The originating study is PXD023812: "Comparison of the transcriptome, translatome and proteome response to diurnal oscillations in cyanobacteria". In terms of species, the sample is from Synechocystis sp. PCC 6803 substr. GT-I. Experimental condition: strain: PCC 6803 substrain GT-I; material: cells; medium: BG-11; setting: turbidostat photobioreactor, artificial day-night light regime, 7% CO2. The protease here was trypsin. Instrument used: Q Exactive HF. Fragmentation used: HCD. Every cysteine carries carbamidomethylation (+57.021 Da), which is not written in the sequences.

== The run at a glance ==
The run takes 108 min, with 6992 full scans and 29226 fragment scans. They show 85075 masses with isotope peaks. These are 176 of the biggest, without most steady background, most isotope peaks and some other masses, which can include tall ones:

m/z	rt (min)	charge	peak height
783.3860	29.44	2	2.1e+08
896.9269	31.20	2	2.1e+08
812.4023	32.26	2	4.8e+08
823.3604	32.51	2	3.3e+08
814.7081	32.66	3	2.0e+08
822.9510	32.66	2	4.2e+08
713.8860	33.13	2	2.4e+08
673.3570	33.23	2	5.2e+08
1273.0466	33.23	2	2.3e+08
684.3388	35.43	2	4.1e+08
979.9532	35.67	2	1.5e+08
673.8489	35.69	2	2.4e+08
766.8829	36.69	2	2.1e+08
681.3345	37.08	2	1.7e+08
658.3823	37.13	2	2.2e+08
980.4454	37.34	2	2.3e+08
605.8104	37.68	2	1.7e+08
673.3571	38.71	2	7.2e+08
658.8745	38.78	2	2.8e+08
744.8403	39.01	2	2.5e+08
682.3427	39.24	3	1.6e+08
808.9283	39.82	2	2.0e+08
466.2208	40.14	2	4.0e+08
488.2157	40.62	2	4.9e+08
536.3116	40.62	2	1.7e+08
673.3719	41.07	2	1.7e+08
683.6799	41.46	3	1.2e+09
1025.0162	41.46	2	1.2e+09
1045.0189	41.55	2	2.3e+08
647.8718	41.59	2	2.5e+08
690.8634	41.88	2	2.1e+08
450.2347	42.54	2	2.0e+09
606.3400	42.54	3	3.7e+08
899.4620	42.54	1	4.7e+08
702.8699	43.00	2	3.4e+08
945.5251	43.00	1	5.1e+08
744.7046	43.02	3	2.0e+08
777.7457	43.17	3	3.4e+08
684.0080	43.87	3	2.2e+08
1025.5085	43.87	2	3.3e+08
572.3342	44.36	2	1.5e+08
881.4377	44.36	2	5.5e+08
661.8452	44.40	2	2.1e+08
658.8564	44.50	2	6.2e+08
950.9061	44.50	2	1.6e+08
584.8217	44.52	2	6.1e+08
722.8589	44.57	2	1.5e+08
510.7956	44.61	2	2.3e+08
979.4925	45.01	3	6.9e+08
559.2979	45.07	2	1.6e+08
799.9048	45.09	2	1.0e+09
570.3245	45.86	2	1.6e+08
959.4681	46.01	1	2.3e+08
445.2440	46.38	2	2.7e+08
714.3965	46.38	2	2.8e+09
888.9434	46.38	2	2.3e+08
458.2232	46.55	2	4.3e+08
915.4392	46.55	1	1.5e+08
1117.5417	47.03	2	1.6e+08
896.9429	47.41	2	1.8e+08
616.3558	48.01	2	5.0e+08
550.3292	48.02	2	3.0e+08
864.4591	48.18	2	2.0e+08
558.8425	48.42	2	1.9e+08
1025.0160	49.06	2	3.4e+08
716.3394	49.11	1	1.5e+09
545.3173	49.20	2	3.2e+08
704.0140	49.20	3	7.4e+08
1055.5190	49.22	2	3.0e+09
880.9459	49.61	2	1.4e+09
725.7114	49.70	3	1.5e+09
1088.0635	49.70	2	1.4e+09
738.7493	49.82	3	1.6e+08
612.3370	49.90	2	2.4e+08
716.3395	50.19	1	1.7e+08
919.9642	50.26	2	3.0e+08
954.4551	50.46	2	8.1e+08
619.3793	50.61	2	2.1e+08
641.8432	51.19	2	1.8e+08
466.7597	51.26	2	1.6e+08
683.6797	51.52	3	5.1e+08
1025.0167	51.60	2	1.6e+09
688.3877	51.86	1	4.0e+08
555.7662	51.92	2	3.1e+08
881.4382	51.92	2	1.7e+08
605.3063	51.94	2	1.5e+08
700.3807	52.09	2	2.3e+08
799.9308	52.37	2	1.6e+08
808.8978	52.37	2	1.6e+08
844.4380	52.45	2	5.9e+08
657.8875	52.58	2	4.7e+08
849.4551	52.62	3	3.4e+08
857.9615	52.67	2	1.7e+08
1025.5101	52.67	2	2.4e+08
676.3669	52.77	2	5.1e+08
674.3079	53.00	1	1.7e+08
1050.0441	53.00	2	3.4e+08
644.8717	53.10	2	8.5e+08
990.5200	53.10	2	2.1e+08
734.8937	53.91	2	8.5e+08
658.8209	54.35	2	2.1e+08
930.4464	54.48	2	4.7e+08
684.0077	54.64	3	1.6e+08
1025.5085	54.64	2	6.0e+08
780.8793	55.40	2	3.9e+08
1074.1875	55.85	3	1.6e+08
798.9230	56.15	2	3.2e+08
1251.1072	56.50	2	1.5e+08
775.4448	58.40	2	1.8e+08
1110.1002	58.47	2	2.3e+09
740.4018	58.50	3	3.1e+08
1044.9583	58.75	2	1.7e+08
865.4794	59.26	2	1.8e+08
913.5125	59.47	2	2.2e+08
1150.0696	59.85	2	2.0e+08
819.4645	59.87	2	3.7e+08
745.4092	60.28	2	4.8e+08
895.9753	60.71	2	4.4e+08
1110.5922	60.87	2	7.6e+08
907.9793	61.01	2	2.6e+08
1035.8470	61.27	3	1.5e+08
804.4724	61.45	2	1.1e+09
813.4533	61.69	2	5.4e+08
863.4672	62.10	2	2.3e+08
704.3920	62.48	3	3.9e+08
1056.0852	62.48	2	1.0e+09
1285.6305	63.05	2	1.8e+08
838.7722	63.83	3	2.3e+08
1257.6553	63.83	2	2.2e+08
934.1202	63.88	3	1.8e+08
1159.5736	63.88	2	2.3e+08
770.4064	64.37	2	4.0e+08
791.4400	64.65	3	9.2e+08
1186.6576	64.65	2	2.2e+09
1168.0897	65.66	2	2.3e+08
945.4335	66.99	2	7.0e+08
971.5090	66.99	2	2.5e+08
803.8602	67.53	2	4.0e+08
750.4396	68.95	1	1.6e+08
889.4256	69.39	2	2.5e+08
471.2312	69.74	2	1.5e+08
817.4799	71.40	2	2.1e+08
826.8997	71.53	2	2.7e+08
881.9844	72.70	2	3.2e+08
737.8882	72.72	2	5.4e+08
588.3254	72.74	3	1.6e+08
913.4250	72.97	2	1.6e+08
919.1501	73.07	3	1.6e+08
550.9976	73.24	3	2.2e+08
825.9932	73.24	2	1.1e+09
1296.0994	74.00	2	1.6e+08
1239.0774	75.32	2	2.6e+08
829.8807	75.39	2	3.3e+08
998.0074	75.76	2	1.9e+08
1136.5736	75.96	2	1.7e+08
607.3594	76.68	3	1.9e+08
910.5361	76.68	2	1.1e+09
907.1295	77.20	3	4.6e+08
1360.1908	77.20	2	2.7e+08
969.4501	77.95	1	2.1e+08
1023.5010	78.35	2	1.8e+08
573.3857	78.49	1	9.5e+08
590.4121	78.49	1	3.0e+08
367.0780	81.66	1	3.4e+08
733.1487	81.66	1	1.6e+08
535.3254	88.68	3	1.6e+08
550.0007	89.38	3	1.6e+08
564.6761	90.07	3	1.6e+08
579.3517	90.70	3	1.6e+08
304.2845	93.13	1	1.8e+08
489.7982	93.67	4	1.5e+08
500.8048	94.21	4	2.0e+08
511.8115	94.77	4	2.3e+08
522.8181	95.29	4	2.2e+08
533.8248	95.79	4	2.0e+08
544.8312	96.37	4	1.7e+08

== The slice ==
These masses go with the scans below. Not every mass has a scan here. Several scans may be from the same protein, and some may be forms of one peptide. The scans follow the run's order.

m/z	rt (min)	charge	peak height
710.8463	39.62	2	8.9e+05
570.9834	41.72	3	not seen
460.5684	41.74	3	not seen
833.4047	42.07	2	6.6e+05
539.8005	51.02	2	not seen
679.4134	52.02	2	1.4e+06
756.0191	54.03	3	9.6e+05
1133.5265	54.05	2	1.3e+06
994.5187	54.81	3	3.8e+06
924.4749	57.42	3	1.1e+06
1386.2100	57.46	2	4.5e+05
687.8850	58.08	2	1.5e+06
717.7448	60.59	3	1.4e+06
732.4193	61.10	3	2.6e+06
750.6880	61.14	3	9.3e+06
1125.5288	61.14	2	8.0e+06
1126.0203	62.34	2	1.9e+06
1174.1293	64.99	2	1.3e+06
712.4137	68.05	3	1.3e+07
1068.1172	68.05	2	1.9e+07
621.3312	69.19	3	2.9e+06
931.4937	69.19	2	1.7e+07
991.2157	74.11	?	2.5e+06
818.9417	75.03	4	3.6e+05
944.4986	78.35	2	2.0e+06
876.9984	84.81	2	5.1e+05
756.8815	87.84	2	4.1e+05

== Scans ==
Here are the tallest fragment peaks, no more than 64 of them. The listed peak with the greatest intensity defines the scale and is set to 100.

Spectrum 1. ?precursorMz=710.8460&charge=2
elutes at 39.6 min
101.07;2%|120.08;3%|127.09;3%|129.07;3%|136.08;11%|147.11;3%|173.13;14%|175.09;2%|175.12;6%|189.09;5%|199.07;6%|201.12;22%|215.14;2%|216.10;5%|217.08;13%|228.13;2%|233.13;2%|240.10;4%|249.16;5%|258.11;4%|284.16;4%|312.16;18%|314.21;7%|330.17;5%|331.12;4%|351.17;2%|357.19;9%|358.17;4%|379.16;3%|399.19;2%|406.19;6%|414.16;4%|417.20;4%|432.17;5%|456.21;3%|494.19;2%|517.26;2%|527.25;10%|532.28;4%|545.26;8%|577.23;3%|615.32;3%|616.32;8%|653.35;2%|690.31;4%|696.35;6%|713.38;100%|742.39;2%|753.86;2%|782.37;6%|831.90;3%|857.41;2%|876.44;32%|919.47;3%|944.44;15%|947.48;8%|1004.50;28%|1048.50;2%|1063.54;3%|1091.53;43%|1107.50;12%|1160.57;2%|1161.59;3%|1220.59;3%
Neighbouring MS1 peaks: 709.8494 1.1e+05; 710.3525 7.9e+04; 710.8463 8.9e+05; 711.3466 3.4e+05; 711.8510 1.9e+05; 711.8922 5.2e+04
Peak identities: 101.07 int(GA-CO) | 129.07 int(GA) | 136.08 Imm-Y | 173.13 int(IS-CO) | 175.12 y1 | 189.09 a2 | 199.07 b2-H2O | 201.12 int(IS) | 215.14 int(TI) | 216.10 int(SGA) | 217.08 b2 | 312.16 b3-H2O | 330.17 b3 | 357.19 y6²⁺ | 379.16 int(SGAY) | 399.19 b4-H2O | 406.19 y3 | 417.20 b4 | 456.21 b5-H2O | 517.26 a6 | 527.25 b6-H2O | 545.26 b6 | 616.32 y5 | 690.31 b7-H2O | 696.35 y6-NH3 | 713.38 y6 | 876.44 y7 | 947.48 y8 | 1004.50 y9 | 1091.53 y10
Putative peptide: DTISGAYPPIACR (confidence 0.99)

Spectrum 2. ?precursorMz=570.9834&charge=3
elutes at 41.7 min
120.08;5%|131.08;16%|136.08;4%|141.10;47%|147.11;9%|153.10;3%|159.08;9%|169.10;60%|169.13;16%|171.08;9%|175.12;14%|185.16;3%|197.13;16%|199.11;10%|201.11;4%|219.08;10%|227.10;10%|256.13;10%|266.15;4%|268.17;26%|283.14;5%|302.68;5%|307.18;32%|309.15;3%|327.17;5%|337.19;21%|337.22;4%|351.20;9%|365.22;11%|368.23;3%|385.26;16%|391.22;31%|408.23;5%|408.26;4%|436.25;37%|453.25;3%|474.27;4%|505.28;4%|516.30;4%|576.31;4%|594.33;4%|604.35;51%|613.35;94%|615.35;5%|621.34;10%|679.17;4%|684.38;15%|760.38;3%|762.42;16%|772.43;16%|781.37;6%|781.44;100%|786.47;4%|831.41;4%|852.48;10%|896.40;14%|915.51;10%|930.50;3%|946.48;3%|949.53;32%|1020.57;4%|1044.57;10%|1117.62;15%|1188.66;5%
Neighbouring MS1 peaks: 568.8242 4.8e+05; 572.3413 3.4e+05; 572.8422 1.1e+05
Peak identities: 131.08 a2 | 141.10 int(AP-CO) | 159.08 b2 | 169.10 int(AP) | 169.13 int(PV-CO) | 175.12 y1 | 197.13 int(PV) | 256.13 b3 | 266.15 int(PAP) | 268.17 int(APV) | 307.18 y5²⁺ | 309.15 b4-H2O | 327.17 b4 | 337.19 int(APAP) | 365.22 int(PAPV) | 368.23 y3-NH3 | 385.26 y3 | 391.22 y7²⁺ | 436.25 int(PAPVA) | 505.28 b6-H2O | 516.30 y4 | 576.31 b7-H2O | 594.33 b7 | 613.35 y5 | 684.38 y6 | 762.42 b9 | 781.44 y7 | 852.48 y8 | 930.50 b11 | 949.53 y9 | 1020.57 y10 | 1117.62 y11 | 1188.66 y12
Putative peptide: SAPAPVAPAPAPAPMPIR (confidence 0.99)

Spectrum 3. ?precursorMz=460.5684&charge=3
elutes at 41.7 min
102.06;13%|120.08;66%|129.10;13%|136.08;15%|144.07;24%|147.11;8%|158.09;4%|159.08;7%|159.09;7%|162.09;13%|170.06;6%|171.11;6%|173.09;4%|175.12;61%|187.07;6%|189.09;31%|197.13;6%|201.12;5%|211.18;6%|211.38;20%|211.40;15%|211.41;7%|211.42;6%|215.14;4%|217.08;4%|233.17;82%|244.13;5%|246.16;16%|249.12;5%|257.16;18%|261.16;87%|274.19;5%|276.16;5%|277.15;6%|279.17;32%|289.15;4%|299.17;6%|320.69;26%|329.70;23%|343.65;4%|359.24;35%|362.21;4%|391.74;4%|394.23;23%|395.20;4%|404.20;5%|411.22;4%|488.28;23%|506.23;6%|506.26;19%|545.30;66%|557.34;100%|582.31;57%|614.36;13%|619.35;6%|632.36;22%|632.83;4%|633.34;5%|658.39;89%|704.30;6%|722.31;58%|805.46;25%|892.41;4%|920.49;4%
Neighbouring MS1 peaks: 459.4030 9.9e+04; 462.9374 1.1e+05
Peak identities: 102.06 Imm-E | 120.08 Imm-F | 158.09 y1-NH3 | 159.08 int(GE-CO) | 171.11 int(LG) | 175.12 y1 | 187.07 int(GE) | 189.09 a2 | 217.08 b2 | 246.16 y2 | 320.69 y6-H2O²⁺ | 329.70 y6²⁺ | 359.24 y3 | 488.28 y4 | 545.30 y5 | 582.31 y10²⁺ | 632.83 y11²⁺ | 633.34 y11²⁺ 13C | 658.39 y6 | 704.30 b6-H2O | 722.31 b6 | 892.41 b8
Putative peptide: DTSRFDLGELAR (confidence 0.99)

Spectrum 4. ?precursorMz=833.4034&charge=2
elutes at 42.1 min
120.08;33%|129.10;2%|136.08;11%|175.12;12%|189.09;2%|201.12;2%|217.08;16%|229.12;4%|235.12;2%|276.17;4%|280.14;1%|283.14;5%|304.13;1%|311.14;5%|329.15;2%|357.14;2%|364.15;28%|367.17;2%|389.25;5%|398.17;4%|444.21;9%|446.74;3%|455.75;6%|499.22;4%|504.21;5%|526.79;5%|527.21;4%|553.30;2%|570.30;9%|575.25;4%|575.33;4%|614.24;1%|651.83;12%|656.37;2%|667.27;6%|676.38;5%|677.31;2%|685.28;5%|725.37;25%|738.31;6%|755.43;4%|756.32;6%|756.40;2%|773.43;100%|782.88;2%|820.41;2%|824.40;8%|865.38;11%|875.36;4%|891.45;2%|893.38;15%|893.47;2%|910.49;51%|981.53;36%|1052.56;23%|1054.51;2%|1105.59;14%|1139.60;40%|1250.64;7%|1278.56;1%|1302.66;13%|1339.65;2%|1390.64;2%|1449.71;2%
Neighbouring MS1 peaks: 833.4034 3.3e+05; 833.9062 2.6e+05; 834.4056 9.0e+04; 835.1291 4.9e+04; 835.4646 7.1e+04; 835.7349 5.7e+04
Peak identities: 120.08 Imm-F | 136.08 Imm-Y | 175.12 y1 | 189.09 a2 | 217.08 b2 | 235.12 int(HP) | 276.17 y2 | 280.14 int(AAH) | 283.14 int(FY-CO) | 311.14 int(FY) | 364.15 b3 | 367.17 int(SAAH) | 389.25 y3 | 398.17 int(FYS) | 446.74 y7-H2O²⁺ | 455.75 y7²⁺ | 499.22 a4 | 526.79 y9²⁺ | 527.21 b4 | 570.30 y10²⁺ | 575.33 y4 | 614.24 b5 | 651.83 y11²⁺ | 667.27 b6-H2O | 676.38 y5 | 685.28 b6 | 725.37 y12²⁺ | 738.31 b7-H2O | 756.32 b7 | 756.40 y6-NH3 | 773.43 y6 | 782.88 y13²⁺ | 824.40 prec-H2O²⁺ | 865.38 a8 | 875.36 b8-H2O | 893.38 b8 | 893.47 y7-NH3 | 910.49 y7 | 981.53 y8 | 1052.56 y9 | 1139.60 y10 | 1302.66 y11 | 1390.64 b12
Putative peptide: TDFYSAAHPTWLTR (confidence 0.99)

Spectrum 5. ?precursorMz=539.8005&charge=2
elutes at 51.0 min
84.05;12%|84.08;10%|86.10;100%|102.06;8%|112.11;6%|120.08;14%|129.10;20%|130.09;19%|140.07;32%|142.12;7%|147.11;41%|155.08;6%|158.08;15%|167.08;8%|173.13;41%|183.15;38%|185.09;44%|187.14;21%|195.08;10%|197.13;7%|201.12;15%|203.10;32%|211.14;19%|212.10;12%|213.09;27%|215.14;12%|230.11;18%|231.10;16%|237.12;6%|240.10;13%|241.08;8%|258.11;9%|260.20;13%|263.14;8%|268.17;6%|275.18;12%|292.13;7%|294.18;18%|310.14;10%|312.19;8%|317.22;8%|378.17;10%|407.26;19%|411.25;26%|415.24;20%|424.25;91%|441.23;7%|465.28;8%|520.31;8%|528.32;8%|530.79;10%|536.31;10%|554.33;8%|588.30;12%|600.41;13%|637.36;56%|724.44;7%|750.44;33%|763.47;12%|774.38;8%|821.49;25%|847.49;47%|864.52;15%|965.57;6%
Peak identities: 84.05 Imm-E-H2O | 84.08 Imm-K-NH3 | 86.10 Imm-L/I | 102.06 Imm-E | 120.08 Imm-F | 129.10 y1-H2O | 130.09 y1-NH3 | 147.11 y1 | 230.11 a2 | 240.10 b2-H2O | 241.08 b2-NH3 | 258.11 b2 | 268.17 int(PGI) | 294.18 y2 | 407.26 y3 | 411.25 y7²⁺ | 528.32 int(PGIFI) | 530.79 prec-H2O²⁺ | 554.33 y4 | 724.44 y6 | 821.49 y7
Putative peptide: QEPGIFIFK (confidence 0.95)
Likely interfering peptide: ETPLTEFLK [z=2] - 231.10 b2 | 260.20 y2 | 441.23 b4 | 536.31 y4 | 637.36 y5 | 750.44 y6 | 847.49 y7

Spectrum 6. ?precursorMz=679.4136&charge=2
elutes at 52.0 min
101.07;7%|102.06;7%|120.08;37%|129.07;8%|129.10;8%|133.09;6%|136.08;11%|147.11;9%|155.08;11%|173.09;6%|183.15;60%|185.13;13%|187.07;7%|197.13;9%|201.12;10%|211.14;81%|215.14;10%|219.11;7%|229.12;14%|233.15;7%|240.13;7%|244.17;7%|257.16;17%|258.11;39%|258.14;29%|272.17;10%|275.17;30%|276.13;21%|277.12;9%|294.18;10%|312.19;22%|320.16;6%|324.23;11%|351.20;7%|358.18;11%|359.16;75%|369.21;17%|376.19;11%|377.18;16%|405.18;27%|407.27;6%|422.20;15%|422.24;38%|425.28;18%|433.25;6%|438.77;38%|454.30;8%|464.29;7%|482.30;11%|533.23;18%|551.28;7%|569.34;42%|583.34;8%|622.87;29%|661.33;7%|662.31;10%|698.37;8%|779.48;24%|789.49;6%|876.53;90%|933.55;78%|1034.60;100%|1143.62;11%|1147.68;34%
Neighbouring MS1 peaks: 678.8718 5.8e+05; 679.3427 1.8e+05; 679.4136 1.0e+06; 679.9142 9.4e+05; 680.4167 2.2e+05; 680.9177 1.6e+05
Peak identities: 155.08 int(GP) | 183.15 a2 | 197.13 int(IT-H2O) | 201.12 int(SL) | 211.14 b2 | 215.14 int(IT) | 272.17 y2 | 294.18 int(PIT-H2O) | 312.19 int(PIT) | 324.23 b3 | 369.21 int(PITG) | 407.27 b4-H2O | 425.28 b4 | 438.77 y8²⁺ | 454.30 a5 | 464.29 b5-H2O | 482.30 b5 | 569.34 y5 | 622.87 y12²⁺ | 779.48 y7 | 789.49 b8 | 876.53 y8 | 933.55 y9 | 1034.60 y10 | 1147.68 y11
Putative peptide: LPITGPPIPSLPR (confidence 0.99)

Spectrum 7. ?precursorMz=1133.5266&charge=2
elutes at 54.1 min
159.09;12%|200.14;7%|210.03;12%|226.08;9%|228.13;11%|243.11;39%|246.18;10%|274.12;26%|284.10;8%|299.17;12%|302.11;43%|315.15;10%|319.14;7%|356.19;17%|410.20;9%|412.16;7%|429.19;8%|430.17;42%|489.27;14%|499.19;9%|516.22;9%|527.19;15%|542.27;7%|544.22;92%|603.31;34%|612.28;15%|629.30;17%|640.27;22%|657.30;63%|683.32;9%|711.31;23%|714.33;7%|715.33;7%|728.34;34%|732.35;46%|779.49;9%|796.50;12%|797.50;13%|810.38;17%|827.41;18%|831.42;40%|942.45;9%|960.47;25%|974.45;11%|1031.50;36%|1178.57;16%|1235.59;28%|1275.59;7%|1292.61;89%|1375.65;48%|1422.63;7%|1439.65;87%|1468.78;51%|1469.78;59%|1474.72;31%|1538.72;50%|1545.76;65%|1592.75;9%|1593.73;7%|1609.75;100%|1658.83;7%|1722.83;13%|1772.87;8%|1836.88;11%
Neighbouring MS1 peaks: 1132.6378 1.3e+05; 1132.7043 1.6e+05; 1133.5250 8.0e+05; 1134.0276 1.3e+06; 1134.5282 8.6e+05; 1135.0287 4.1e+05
Peak identities: 159.09 Imm-W | 200.14 int(NI-CO) | 228.13 int(NI) | 243.11 int(QN) | 246.18 y2 | 274.12 a2 | 284.10 b2-H2O | 299.17 int(NIA) | 302.11 b2 | 315.15 int(WQ) | 356.19 int(QNI) | 412.16 b3-H2O | 429.19 int(WQN) | 430.17 b3 | 489.27 y4 | 516.22 a4 | 527.19 b4-NH3 | 542.27 int(WQNI) | 544.22 b4 | 603.31 y5 | 629.30 a5 | 640.27 b5-NH3 | 657.30 b5 | 711.31 b6-NH3 | 715.33 y6-NH3 | 728.34 b6 | 732.35 y6 | 810.38 b7-NH3 | 827.41 b7 | 831.42 y7 | 942.45 y8-H2O | 960.47 y8 | 974.45 b8 | 1031.50 y9 | 1178.57 y10 | 1235.59 y11 | 1275.59 y12-NH3 | 1292.61 y12 | 1375.65 y13-CH4SO | 1422.63 y13-NH3 | 1439.65 y13 | 1474.72 y14-CH4SO | 1538.72 y14 | 1545.76 y15-CH4SO | 1609.75 y15 | 1658.83 y16-CH4SO | 1722.83 y16 | 1772.87 y17-CH4SO | 1836.88 y17
Putative peptide: DWQNIAVM(ox)GGFAEVENNEVK (confidence 0.99)

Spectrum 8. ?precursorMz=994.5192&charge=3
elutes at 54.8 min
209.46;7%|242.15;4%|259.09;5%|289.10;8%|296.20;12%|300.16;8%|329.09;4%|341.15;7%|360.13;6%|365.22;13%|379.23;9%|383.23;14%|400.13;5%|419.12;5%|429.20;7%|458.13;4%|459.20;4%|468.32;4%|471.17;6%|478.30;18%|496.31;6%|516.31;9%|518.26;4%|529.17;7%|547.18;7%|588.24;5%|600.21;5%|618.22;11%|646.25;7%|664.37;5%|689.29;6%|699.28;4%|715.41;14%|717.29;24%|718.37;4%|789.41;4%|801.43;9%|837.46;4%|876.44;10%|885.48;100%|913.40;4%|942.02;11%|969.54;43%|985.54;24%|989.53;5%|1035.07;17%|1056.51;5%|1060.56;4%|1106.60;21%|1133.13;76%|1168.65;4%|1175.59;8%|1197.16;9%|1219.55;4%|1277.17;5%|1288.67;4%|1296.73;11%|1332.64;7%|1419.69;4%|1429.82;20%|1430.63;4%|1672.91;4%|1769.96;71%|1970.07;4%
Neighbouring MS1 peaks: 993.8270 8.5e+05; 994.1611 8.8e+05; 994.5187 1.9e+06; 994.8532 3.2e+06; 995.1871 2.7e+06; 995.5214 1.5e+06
Peak identities: 242.15 int(QI) | 259.09 int(EE) | 289.10 int(CGA) | 296.20 int(PVV) | 300.16 b3 | 341.15 int(PGGE) | 383.23 int(PVVS) | 419.12 int(EEC) | 429.20 b4 | 496.31 int(PVVSI) | 516.31 y4 | 646.25 b6 | 689.29 a7 | 699.28 b7-H2O | 715.41 y12²⁺ | 717.29 b7 | 885.48 y16²⁺ | 913.40 b9 | 942.02 y17²⁺ | 969.54 y8 | 985.54 y18²⁺ | 1035.07 y19²⁺ | 1106.60 y9 | 1133.13 y21²⁺ | 1168.65 y22²⁺ | 1197.16 y23²⁺ | 1277.17 y24²⁺ | 1429.82 y12 | 1672.91 y15 | 1769.96 y16 | 1970.07 y18
Putative peptide: AVEECGAPVVSIPGGEPLLHPQIDEIVR (confidence 0.99)

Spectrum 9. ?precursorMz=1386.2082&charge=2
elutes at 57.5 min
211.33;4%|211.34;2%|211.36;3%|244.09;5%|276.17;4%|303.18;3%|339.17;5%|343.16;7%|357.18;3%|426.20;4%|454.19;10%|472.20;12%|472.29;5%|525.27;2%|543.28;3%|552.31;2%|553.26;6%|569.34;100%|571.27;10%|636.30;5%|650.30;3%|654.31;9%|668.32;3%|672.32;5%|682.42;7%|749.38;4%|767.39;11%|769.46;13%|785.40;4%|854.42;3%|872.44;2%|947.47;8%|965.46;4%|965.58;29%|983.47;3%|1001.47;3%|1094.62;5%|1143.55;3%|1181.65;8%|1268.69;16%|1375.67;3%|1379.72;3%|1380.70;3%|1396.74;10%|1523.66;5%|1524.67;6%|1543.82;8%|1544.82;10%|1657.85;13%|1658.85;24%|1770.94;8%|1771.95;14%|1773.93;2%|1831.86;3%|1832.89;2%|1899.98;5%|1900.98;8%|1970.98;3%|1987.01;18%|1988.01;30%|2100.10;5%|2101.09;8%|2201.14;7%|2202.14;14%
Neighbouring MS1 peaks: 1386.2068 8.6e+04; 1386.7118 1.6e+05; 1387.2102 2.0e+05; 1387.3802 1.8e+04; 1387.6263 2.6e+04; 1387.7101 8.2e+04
Peak identities: 244.09 int(QD) | 276.17 y2 | 339.17 b3-H2O | 343.16 int(VQD) | 357.18 b3 | 454.19 b4-H2O | 472.20 b4 | 472.29 y4 | 543.28 a5 | 552.31 y5-NH3 | 553.26 b5-H2O | 569.34 y5 | 571.27 b5 | 654.31 b6-H2O | 672.32 b6 | 682.42 y6 | 767.39 b7-H2O | 769.46 y7 | 785.40 b7 | 854.42 b8-H2O | 872.44 b8 | 965.58 y9 | 983.47 b9-H2O | 1001.47 b9 | 1094.62 y10 | 1181.65 y11 | 1268.69 y12 | 1375.67 b12 | 1379.72 y13-NH3 | 1396.74 y13 | 1543.82 y14 | 1544.82 y14 13C | 1657.85 y15 | 1658.85 y15 13C | 1770.94 y16 | 1771.95 y16 13C | 1899.98 y17 | 1900.98 y17 13C | 1987.01 y18 | 1988.01 y18 13C | 2100.10 y19 | 2101.09 y19 13C | 2201.14 y20 | 2202.14 y20 13C
Putative peptide: EVQDVTISEINFQSSEPVSLPPVTR (confidence 0.99)

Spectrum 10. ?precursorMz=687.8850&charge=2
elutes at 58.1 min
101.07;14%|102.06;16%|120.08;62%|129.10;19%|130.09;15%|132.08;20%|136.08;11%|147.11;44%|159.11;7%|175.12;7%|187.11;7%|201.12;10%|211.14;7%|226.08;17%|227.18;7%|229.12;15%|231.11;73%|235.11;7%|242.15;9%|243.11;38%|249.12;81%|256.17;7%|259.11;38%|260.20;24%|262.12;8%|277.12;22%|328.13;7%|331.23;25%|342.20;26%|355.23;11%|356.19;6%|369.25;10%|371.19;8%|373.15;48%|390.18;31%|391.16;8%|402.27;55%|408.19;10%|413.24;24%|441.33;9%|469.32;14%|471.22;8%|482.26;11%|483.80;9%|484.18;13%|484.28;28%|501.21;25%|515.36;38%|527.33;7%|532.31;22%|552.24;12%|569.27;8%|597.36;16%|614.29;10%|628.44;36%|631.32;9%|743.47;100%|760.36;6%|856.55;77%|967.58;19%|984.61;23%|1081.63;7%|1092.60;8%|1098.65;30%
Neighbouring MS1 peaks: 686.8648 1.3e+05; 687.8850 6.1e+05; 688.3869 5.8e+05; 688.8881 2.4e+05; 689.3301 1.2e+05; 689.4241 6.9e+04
Peak identities: 101.07 Imm-Q | 102.06 a1 | 120.08 Imm-F | 129.10 y1-H2O | 130.09 y1-NH3 | 147.11 y1 | 201.12 int(LD-CO) | 227.18 int(II) | 229.12 int(LD) | 242.15 int(QL) | 243.11 int(NQ) | 249.12 a2 | 256.17 int(IAA) | 259.11 b2-H2O | 260.20 y2 | 262.12 int(FN) | 277.12 b2 | 331.23 y3 | 342.20 int(LDI) | 356.19 int(NQL) | 369.25 int(IIAA) | 373.15 b3-H2O | 390.18 int(FNQ) | 391.16 b3 | 402.27 y4 | 413.24 int(DIIA) | 471.22 int(NQLD) | 483.80 y9-H2O²⁺ | 501.21 b4-H2O | 515.36 y5 | 614.29 b5-H2O | 628.44 y6 | 743.47 y7 | 856.55 y8 | 967.58 y9-NH3 | 984.61 y9 | 1081.63 y10-NH3 | 1098.65 y10
Putative peptide: EFNQLDIIAAIK (confidence 0.99)

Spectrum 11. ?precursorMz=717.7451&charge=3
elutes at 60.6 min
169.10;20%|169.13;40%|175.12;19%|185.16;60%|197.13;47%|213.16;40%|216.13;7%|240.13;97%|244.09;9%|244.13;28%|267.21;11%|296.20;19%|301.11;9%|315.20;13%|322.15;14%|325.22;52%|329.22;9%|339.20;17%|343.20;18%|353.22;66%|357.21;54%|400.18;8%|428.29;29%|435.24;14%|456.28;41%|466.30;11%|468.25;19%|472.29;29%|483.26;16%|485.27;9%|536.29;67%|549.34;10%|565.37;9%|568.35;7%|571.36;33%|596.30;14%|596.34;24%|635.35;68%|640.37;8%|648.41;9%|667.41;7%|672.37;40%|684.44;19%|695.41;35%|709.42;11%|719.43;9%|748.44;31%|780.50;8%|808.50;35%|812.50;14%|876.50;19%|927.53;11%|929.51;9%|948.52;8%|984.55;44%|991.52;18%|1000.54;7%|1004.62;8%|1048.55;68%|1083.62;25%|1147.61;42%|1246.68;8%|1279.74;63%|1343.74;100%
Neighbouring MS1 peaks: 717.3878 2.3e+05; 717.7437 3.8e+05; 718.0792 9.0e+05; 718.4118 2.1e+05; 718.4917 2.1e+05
Peak identities: 169.10 int(PA) | 169.13 int(VP-CO) | 175.12 y1 | 185.16 a2 | 197.13 int(VP) | 213.16 b2 | 240.13 int(PAA) | 244.09 int(DQ) | 244.13 int(VSG) | 296.20 int(PVV) | 301.11 int(GDQ) | 322.15 y2 | 329.22 a4 | 339.20 b4-H2O | 343.20 int(VSGV) | 353.22 int(PAAI) | 357.21 b4 | 400.18 int(VGDQ) | 428.29 a5 | 435.24 y3 | 456.28 b5 | 468.25 int(PVVGD) | 472.29 y4-CH4SO | 536.29 y4 | 549.34 int(PAAIPV) | 571.36 y5-CH4SO | 635.35 y5 | 640.37 y12-CH4SO²⁺ | 667.41 a8 | 672.37 y12²⁺ | 684.44 y6-CH4SO | 695.41 b8 | 748.44 y6 | 780.50 a9 | 808.50 b9 | 812.50 y7-CH4SO | 876.50 y7 | 927.53 y8-CH4SO | 984.55 y9-CH4SO | 991.52 y8 | 1004.62 b11 | 1048.55 y9 | 1083.62 y10-CH4SO | 1147.61 y10 | 1246.68 y11 | 1279.74 y12-CH4SO | 1343.74 y12
Putative peptide: IVSGVPAAIPVVGDQLVTLM(ox)R (confidence 0.99)

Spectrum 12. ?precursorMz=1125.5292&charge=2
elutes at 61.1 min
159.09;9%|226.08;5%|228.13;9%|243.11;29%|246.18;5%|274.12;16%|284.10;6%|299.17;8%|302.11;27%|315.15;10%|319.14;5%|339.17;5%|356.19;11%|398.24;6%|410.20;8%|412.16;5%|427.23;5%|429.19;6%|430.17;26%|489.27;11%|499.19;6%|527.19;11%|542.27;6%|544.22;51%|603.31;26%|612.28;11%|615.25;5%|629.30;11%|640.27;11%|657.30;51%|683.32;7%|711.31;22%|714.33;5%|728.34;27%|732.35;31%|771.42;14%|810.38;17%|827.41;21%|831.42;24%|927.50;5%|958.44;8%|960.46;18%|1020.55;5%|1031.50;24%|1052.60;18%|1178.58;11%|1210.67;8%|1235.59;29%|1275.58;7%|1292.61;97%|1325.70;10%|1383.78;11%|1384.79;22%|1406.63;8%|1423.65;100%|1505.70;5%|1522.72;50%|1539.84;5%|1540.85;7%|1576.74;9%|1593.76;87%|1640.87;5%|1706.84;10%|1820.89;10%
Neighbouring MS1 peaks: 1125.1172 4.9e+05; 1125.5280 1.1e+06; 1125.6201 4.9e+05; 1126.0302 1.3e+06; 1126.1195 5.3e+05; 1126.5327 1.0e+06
Relative to scan 7, this peptide measures about 15.99 Da lighter. Shared peaks include that scan's y4, y5, y6, y7, y8, y9, y11 and y12. Shifted by that mass: that scan's b8 to 958.44, y13 to 1423.65, y14 to 1522.72, y15 to 1593.76, y16 to 1706.84.
Peak identities: 159.09 Imm-W | 228.13 int(NI) | 243.11 int(QN) | 246.18 y2 | 274.12 a2 | 284.10 b2-H2O | 299.17 int(NIA) | 302.11 b2 | 315.15 int(WQ) | 356.19 int(QNI) | 398.24 int(NIAV) | 412.16 b3-H2O | 427.23 int(QNIA) | 429.19 int(WQN) | 430.17 b3 | 489.27 y4 | 527.19 b4-NH3 | 542.27 int(WQNI) | 544.22 b4 | 603.31 y5 | 629.30 a5 | 640.27 b5-NH3 | 657.30 b5 | 711.31 b6-NH3 | 728.34 b6 | 732.35 y6 | 810.38 b7-NH3 | 827.41 b7 | 831.42 y7 | 958.44 b8 | 960.46 y8 | 1031.50 y9 | 1235.59 y11 | 1275.58 y12-NH3 | 1292.61 y12 | 1406.63 y13-NH3 | 1423.65 y13 | 1505.70 y14-NH3 | 1522.72 y14 | 1576.74 y15-NH3 | 1593.76 y15 | 1706.84 y16 | 1820.89 y17
Putative peptide: DWQNIAVMGGFAEVENNEVK (confidence 0.99)

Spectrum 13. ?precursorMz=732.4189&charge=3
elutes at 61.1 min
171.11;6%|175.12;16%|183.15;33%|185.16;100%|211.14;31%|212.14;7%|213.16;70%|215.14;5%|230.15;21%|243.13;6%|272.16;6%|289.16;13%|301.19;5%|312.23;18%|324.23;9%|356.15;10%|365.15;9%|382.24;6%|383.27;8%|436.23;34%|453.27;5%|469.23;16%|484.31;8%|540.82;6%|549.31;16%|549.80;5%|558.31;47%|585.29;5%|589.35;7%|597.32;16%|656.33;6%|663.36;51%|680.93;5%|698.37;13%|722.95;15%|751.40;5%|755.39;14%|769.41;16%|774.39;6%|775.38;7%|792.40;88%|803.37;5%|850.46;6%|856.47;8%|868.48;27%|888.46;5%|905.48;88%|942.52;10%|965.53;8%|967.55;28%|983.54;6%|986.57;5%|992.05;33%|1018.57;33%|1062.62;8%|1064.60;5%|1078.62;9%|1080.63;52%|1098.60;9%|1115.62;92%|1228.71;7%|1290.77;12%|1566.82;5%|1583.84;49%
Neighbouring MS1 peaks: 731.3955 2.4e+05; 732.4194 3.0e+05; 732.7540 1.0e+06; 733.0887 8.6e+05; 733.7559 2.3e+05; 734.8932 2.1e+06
Peak identities: 171.11 int(VA) | 175.12 y1 | 183.15 int(LP-CO) | 185.16 a2 | 211.14 int(LP) | 212.14 int(TK-H2O) | 213.16 b2 | 215.14 int(EL-CO) | 230.15 int(TK) | 243.13 int(EL) | 272.16 int(VAT) | 289.16 y2 | 301.19 int(ATK) | 312.23 b3 | 324.23 int(LPL) | 356.15 int(PEE) | 383.27 b4 | 436.23 y3 | 453.27 int(ELPL) | 469.23 int(PEEL) | 484.31 b5 | 540.82 b10²⁺ | 549.31 y4 | 549.80 y9-NH3²⁺ | 558.31 y9²⁺ | 589.35 b11²⁺ | 663.36 y5 | 774.39 y6-H2O | 775.38 y6-NH3 | 792.40 y6 | 856.47 y14²⁺ | 888.46 y7-NH3 | 905.48 y7 | 942.52 y16²⁺ | 967.55 b9 | 983.54 y17-NH3²⁺ | 992.05 y17²⁺ | 1018.57 y8 | 1062.62 b10-H2O | 1080.63 b10 | 1098.60 y9-NH3 | 1115.62 y9 | 1228.71 y10 | 1290.77 b12 | 1566.82 y13-NH3 | 1583.84 y13
Putative peptide: VIVATKPEELPLLENLFNR (confidence 0.99)

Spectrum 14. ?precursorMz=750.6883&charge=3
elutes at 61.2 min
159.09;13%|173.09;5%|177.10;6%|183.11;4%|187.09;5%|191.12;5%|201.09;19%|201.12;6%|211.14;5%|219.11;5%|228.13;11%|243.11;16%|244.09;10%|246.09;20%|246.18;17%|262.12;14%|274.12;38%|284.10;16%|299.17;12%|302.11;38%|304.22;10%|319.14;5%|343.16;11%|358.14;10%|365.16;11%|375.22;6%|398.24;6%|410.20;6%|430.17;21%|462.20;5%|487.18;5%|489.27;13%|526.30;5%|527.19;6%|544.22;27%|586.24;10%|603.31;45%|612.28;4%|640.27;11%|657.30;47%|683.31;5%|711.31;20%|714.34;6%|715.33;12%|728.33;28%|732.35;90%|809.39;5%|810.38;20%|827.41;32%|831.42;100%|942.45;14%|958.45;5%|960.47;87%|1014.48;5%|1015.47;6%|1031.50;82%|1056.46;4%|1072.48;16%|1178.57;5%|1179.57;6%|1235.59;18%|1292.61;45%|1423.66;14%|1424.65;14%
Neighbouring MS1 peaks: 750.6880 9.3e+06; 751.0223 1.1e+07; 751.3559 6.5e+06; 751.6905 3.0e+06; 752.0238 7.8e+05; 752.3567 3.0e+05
Same neutral mass as scan 12, at another charge and at about the same time. Recurring here: that scan's y5, y6, y7, y8, y9, y11, y12 and y13.
Peak identities: 159.09 Imm-W | 173.09 int(AE-CO) | 191.12 int(FA-CO) | 201.09 int(AE) | 219.11 int(FA) | 228.13 int(NI) | 243.11 int(QN) | 244.09 int(EN) | 246.09 int(MGG) | 246.18 y2 | 262.12 int(GGF) | 274.12 a2 | 284.10 b2-H2O | 299.17 int(NIA) | 302.11 b2 | 343.16 int(VEN) | 358.14 int(ENN) | 375.22 y3 | 398.24 int(NIAV) | 430.17 b3 | 487.18 int(ENNE) | 489.27 y4 | 527.19 b4-NH3 | 544.22 b4 | 603.31 y5 | 640.27 b5-NH3 | 657.30 b5 | 711.31 b6-NH3 | 714.34 y6-H2O | 715.33 y6-NH3 | 728.33 b6 | 732.35 y6 | 809.39 b7-H2O | 810.38 b7-NH3 | 827.41 b7 | 831.42 y7 | 942.45 y8-H2O | 958.45 b8 | 960.47 y8 | 1014.48 y9-NH3 | 1015.47 b9 | 1031.50 y9 | 1072.48 b10 | 1178.57 y10 | 1179.57 y10 13C | 1235.59 y11 | 1292.61 y12 | 1423.66 y13 | 1424.65 y13 13C
Putative peptide: DWQNIAVMGGFAEVENNEVK (confidence 0.99)

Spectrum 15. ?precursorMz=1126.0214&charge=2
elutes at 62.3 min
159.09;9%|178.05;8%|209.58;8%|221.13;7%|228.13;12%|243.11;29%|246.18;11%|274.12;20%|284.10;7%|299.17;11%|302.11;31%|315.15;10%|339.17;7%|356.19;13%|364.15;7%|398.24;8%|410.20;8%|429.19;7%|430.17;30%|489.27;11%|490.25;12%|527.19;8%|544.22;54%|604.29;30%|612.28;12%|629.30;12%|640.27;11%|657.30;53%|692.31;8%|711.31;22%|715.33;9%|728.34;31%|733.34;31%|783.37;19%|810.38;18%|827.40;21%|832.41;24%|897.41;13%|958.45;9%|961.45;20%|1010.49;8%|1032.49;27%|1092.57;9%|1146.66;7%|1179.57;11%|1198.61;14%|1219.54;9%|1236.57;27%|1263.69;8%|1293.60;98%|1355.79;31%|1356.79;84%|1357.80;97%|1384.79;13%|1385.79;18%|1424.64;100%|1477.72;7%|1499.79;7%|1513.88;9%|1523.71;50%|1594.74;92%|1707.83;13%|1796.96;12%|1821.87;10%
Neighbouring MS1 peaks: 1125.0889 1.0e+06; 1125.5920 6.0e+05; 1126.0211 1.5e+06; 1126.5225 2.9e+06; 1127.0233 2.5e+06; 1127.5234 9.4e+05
Against scan 12, the neutral mass is about 0.98 Da heavier. The peaks in common include that scan's b3, b4, b5, b6, b7, b8, y2 and y4. Shifted by that mass: that scan's y5 to 604.29, y6 to 733.34, y7 to 832.41, y8 to 961.45, y9 to 1032.49.
Peak identities: 159.09 Imm-W | 228.13 int(NI) | 243.11 int(QN) | 246.18 y2 | 274.12 a2 | 284.10 b2-H2O | 299.17 int(NIA) | 302.11 b2 | 315.15 int(WQ) | 356.19 int(QNI) | 398.24 int(NIAV) | 429.19 int(WQN) | 430.17 b3 | 489.27 y4 | 527.19 b4-NH3 | 544.22 b4 | 604.29 y5 | 629.30 a5 | 640.27 b5-NH3 | 657.30 b5 | 711.31 b6-NH3 | 715.33 y6-H2O | 728.34 b6 | 733.34 y6 | 810.38 b7-NH3 | 827.40 b7 | 832.41 y7 | 958.45 b8 | 961.45 y8 | 1032.49 y9 | 1236.57 y11 | 1293.60 y12 | 1424.64 y13 | 1523.71 y14 | 1594.74 y15 | 1707.83 y16 | 1821.87 y17
Putative peptide: DWQNIAVMGGFAEVEN(deam)NEVK (confidence 0.65); alternatively DWQNIAVMGGFAEVENN(deam)EVK (confidence 0.35)
These differ only in where the modification sits.

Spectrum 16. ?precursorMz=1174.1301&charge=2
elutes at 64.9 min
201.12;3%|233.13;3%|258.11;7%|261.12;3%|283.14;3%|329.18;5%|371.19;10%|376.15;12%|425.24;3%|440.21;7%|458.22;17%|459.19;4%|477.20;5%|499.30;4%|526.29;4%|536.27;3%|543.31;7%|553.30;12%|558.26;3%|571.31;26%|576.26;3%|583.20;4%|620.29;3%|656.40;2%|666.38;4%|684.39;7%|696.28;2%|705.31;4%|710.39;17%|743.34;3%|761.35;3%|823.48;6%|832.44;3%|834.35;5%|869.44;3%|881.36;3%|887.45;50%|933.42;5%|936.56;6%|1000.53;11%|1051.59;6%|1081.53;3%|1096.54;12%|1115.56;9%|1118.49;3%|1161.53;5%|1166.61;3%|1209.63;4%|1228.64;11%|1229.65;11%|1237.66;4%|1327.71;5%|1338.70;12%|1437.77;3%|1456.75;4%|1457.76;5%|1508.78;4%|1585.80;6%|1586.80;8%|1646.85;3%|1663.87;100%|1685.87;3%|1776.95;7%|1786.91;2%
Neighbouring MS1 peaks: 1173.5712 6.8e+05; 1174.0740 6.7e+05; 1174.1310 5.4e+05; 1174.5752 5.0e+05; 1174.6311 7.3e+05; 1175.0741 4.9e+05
Peak identities: 201.12 b2 | 258.11 int(QE) | 283.14 int(NPA) | 329.18 b3 | 371.19 int(LQE) | 440.21 b4-H2O | 458.22 b4 | 499.30 y5 | 543.31 a5 | 553.30 b5-H2O | 571.31 b5 | 656.40 a6 | 666.38 b6-H2O | 684.39 b6 | 710.39 y7 | 823.48 y8 | 832.44 y16²⁺ | 936.56 y9 | 1051.59 y10 | 1166.61 y11 | 1237.66 y12 | 1338.70 y13 | 1437.77 y14 | 1646.85 y16-NH3 | 1663.87 y16 | 1776.95 y17
Putative peptide: SLQELIPEVTADDILPNPAGVR (confidence 0.99)

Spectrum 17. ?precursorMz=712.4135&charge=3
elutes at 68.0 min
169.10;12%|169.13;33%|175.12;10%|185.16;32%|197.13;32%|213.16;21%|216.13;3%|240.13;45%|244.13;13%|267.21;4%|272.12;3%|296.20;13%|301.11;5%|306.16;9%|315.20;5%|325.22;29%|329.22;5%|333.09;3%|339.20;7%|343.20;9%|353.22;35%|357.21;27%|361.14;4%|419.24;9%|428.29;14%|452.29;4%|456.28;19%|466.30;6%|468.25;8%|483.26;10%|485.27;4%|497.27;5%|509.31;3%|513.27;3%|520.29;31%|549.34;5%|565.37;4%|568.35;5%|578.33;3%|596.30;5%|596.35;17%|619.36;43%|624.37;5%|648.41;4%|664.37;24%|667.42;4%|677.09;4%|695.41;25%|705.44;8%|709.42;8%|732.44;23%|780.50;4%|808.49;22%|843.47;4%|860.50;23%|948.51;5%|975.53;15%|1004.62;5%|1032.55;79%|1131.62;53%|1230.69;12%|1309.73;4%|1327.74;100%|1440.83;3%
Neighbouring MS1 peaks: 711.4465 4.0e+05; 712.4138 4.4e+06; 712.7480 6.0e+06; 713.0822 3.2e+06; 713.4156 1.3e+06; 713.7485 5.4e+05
Relative to scan 11, the neutral mass is about 15.99 Da lighter. The peaks in common include scan 11's b2, b4, b5, b8, b9, b11 and y1. Shifted by that mass: scan 11's y2 to 306.16, y3 to 419.24, y4 to 520.29, y5 to 619.36, y6 to 732.44.
Peak identities: 169.10 int(PA) | 169.13 int(VP-CO) | 175.12 y1 | 185.16 a2 | 197.13 int(VP) | 213.16 b2 | 240.13 int(PAA) | 244.13 int(VSG) | 272.12 int(VGD) | 296.20 int(PVV) | 301.11 int(GDQ) | 306.16 y2 | 329.22 a4 | 339.20 b4-H2O | 343.20 int(VSGV) | 353.22 int(PAAI) | 357.21 b4 | 419.24 y3 | 428.29 a5 | 456.28 b5 | 468.25 int(PVVGD) | 520.29 y4 | 549.34 int(PAAIPV) | 596.30 int(PVVGDQ) | 619.36 y5 | 624.37 b7 | 664.37 y12²⁺ | 667.42 a8 | 695.41 b8 | 732.44 y6 | 780.50 a9 | 808.49 b9 | 843.47 y7-NH3 | 860.50 y7 | 975.53 y8 | 1004.62 b11 | 1032.55 y9 | 1131.62 y10 | 1230.69 y11 | 1309.73 y12-H2O | 1327.74 y12 | 1440.83 y13
Putative peptide: IVSGVPAAIPVVGDQLVTLMR (confidence 0.99)

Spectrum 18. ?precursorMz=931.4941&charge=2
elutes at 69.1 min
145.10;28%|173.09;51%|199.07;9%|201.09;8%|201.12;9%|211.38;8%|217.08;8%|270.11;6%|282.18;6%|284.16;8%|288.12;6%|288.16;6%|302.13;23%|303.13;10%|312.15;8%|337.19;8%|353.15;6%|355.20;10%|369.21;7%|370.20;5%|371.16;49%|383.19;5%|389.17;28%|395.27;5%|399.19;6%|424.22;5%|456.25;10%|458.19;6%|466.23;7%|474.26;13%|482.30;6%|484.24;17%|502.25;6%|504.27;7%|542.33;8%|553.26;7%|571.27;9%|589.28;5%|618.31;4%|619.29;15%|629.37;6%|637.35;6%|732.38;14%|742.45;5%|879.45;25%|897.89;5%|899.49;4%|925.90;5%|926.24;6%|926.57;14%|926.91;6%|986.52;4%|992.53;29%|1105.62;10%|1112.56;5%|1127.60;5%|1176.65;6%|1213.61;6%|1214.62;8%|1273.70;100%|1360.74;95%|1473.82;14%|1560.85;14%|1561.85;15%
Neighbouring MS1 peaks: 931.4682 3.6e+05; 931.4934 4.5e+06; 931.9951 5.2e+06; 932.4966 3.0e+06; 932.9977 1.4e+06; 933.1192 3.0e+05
Peak identities: 145.10 a2 | 173.09 b2 | 199.07 int(ES-H2O) | 201.09 int(AE) | 201.12 int(SI) | 217.08 int(ES) | 270.11 int(AES-H2O) | 282.18 int(PAI) | 288.12 int(AES) | 288.16 int(SIS) | 302.13 b3 | 369.21 int(ISPA) | 371.16 b4-H2O | 389.17 b4 | 395.27 int(PAIL) | 474.26 a5 | 484.24 b5-H2O | 502.25 b5 | 504.27 y4 | 542.33 int(PAILF) | 571.27 b6-H2O | 589.28 b6 | 619.29 y5 | 637.35 y11²⁺ | 732.38 y6 | 879.45 y7 | 992.53 y8 | 1105.62 y9 | 1176.65 y10 | 1273.70 y11 | 1360.74 y12 | 1473.82 y13 | 1560.85 y14 | 1561.85 y14 13C
Putative peptide: TAESISPAILFIDELDK (confidence 0.99)

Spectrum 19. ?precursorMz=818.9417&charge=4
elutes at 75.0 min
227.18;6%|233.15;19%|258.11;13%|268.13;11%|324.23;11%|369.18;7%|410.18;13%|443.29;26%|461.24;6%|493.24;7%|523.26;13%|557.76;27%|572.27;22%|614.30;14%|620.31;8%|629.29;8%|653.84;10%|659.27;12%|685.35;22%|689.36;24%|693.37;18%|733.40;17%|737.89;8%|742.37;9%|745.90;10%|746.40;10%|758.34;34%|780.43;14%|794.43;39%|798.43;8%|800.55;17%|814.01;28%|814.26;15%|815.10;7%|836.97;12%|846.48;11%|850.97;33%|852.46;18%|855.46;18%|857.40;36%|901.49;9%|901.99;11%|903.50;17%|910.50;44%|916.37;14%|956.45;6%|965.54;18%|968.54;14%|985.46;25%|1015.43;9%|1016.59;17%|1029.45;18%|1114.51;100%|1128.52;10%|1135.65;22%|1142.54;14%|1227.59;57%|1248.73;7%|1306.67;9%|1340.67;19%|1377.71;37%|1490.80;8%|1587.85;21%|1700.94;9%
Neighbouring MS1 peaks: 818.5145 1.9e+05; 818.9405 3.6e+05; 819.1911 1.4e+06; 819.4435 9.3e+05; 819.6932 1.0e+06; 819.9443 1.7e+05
Peak identities: 233.15 y2 | 324.23 int(ILP) | 410.18 int(SNHA) | 443.29 y4 | 572.27 int(PSTTGQ) | 629.29 b5 | 758.34 b6 | 852.46 y8 | 857.40 b7 | 901.49 y18-H2O²⁺ | 901.99 y18-NH3²⁺ | 910.50 y18²⁺ | 965.54 y9 | 985.46 b8 | 1114.51 b9 | 1135.65 y11 | 1227.59 b10 | 1248.73 y12 | 1340.67 b11
Putative peptide: VVWDEEVQELILPSTTGQLGILSNHAPLLT (confidence 0.90)

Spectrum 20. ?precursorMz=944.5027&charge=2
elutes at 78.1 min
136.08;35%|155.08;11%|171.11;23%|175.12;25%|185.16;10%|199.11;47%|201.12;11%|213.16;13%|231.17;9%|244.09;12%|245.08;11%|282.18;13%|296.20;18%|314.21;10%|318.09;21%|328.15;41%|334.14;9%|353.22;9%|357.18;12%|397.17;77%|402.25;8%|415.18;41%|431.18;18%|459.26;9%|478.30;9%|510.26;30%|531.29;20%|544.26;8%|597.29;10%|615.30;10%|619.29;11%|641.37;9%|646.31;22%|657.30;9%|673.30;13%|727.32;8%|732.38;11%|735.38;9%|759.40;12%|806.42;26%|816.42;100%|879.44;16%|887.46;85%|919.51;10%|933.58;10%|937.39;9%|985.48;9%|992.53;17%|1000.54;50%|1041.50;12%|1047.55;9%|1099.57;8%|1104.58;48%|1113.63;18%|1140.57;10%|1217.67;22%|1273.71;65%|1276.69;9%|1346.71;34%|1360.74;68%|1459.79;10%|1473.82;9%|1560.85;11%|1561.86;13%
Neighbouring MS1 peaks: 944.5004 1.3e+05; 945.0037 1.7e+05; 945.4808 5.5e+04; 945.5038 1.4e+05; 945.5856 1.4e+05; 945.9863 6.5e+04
Relative to scan 18, the neutral mass is about 26.02 Da heavier. The peaks in common include scan 18's y5, y6, y7, y8, y11, y12, y13 and y14. Shifted by that mass: that scan's b2 to 199.11, b3 to 328.15, b4 to 415.18, b6 to 615.30.
Peak identities: 171.11 a2 | 199.11 b2 | 282.18 int(PAI) | 328.15 b3 | 397.17 b4-H2O | 415.18 b4 | 510.26 b5-H2O | 597.29 b6-H2O | 615.30 b6 | 619.29 y5 | 732.38 y6 | 879.44 y7 | 992.53 y8 | 1273.71 y11 | 1360.74 y12 | 1473.82 y13 | 1560.85 y14 | 1561.86 y14 13C
Putative peptide: (+26)-TAESISPAILFIDELDK (confidence 0.85)

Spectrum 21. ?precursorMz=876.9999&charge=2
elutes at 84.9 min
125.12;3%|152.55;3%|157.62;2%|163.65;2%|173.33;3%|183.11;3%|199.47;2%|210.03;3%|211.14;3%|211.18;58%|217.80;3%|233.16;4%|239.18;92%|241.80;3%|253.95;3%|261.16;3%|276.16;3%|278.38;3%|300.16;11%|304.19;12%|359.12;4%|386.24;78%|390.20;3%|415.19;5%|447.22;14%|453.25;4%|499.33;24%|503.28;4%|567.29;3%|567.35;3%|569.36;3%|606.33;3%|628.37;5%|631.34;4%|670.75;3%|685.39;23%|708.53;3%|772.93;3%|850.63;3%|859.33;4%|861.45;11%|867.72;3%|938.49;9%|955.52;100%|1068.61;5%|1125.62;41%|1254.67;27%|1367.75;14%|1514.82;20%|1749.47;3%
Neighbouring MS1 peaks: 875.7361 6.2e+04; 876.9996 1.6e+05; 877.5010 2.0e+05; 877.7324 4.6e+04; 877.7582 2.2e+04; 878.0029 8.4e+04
Peak identities: none made
Putative peptide: no confident match

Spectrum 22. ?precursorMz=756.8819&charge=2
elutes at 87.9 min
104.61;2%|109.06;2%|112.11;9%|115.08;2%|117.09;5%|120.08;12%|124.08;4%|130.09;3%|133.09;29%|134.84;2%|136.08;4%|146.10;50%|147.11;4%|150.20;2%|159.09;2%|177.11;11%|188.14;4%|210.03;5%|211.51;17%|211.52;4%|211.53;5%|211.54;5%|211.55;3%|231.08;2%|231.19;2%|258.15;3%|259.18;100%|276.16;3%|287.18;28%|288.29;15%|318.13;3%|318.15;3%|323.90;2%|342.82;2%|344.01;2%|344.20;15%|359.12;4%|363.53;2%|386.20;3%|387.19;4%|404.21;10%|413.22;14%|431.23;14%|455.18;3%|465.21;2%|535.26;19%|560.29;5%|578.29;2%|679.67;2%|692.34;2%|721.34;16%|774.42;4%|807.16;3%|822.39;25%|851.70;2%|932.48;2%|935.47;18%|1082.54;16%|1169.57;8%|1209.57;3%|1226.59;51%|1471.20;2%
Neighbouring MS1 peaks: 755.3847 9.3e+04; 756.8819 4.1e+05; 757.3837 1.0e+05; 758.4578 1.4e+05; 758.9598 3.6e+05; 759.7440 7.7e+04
Peak identities: 112.11 a1 | 120.08 Imm-F | 130.09 y1-NH3 | 147.11 y1 | 159.09 Imm-W | 258.15 y2-H2O | 259.18 a2 | 276.16 y2 | 287.18 b2 | 318.13 int(WM) | 344.20 b3 | 386.20 y3-H2O | 387.19 y3-NH3 | 404.21 y3 | 413.22 b4-H2O | 431.23 b4 | 535.26 y4 | 560.29 b5-H2O | 578.29 b5 | 721.34 y5 | 774.42 b7-H2O | 822.39 y6 | 935.47 y7 | 1082.54 y8 | 1169.57 y9 | 1209.57 y10-NH3 | 1226.59 y10
Putative peptide: (+26)-IFGSFLTWMQEK (confidence 0.85)

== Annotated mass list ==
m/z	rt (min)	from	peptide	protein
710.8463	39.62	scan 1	DTISGAYPPIACR	Sll0188 protein (Q55762)
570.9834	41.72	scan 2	SAPAPVAPAPAPAPMPIR	Sll1338 protein (P74534)
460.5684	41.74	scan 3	DTSRFDLGELAR	Uncharacterized AAA domain-containing protein ycf46 (Q55589)
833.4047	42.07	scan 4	TDFYSAAHPTWLTR	Sll1338 protein (P74534)
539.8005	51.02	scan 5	QEPGIFIFK	Uncharacterized AAA domain-containing protein ycf46 (Q55589)
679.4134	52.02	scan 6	LPITGPPIPSLPR	Sll0188 protein (Q55762)
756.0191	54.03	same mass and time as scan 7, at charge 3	DWQNIAVM(ox)GGFAEVENNEVK	atpC
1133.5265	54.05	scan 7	DWQNIAVM(ox)GGFAEVENNEVK	atpC
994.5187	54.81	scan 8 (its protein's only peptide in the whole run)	AVEECGAPVVSIPGGEPLLHPQIDEIVR	Slr1507 protein (P73947) (rests on one peptide)
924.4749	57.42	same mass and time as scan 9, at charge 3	EVQDVTISEINFQSSEPVSLPPVTR	Sll1338 protein (P74534)
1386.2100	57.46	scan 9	EVQDVTISEINFQSSEPVSLPPVTR	Sll1338 protein (P74534)
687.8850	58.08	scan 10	EFNQLDIIAAIK	Uncharacterized AAA domain-containing protein ycf46 (Q55589)
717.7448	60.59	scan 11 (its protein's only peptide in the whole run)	IVSGVPAAIPVVGDQLVTLM(ox)R	petB (rests on one peptide)
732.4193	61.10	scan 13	VIVATKPEELPLLENLFNR	Sll1495 protein (P74590)
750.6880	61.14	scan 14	DWQNIAVMGGFAEVENNEVK	atpC
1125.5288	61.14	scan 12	DWQNIAVMGGFAEVENNEVK	atpC
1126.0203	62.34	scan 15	DWQNIAVMGGFAEVEN(deam)NEVK (site uncertain)	atpC
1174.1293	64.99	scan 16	SLQELIPEVTADDILPNPAGVR	Sll1495 protein (P74590)
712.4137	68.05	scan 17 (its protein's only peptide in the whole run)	IVSGVPAAIPVVGDQLVTLMR	petB (rests on one peptide)
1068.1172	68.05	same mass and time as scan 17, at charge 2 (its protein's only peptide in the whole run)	IVSGVPAAIPVVGDQLVTLMR	petB (rests on one peptide)
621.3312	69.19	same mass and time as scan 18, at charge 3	TAESISPAILFIDELDK	Uncharacterized AAA domain-containing protein ycf46 (Q55589)
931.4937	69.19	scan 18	TAESISPAILFIDELDK	Uncharacterized AAA domain-containing protein ycf46 (Q55589)
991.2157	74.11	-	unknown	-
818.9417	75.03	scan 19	VVWDEEVQELILPSTTGQLGILSNHAPLLT	atpC
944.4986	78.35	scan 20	(+26)-TAESISPAILFIDELDK	Uncharacterized AAA domain-containing protein ycf46 (Q55589)
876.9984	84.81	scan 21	unknown	-
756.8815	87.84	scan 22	(+26)-IFGSFLTWMQEK	Uncharacterized AAA domain-containing protein ycf46 (Q55589)

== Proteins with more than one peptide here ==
- Scans 1 and 6: 2 peptides of Sll0188 protein (sll0188, Q55762). These scans cover residues 164-176 and 268-280 of its 501 residues.
- Scans 2, 4 and 9: 3 peptides of Sll1338 protein (sll1338, P74534). These scans cover residues 124-137 and 142-184 of its 187 residues.
- Scans 3, 5, 10, 18, 20 and 22: 5 peptides of Uncharacterized AAA domain-containing protein ycf46 (slr0374, Q55589). These scans cover residues 79-87, 313-329, 348-359, 413-424 and 451-462 of its 501 residues.
- Scans 7, 12, 14, 15 and 19: 2 peptides of ATP synthase epsilon chain (atpC, P26533). These scans cover residues 13-42 and 56-75 of its 136 residues.
- Scans 13 and 16: 2 peptides of Sll1495 protein (sll1495, P74590). These scans cover residues 92-110 and 326-347 of its 397 residues.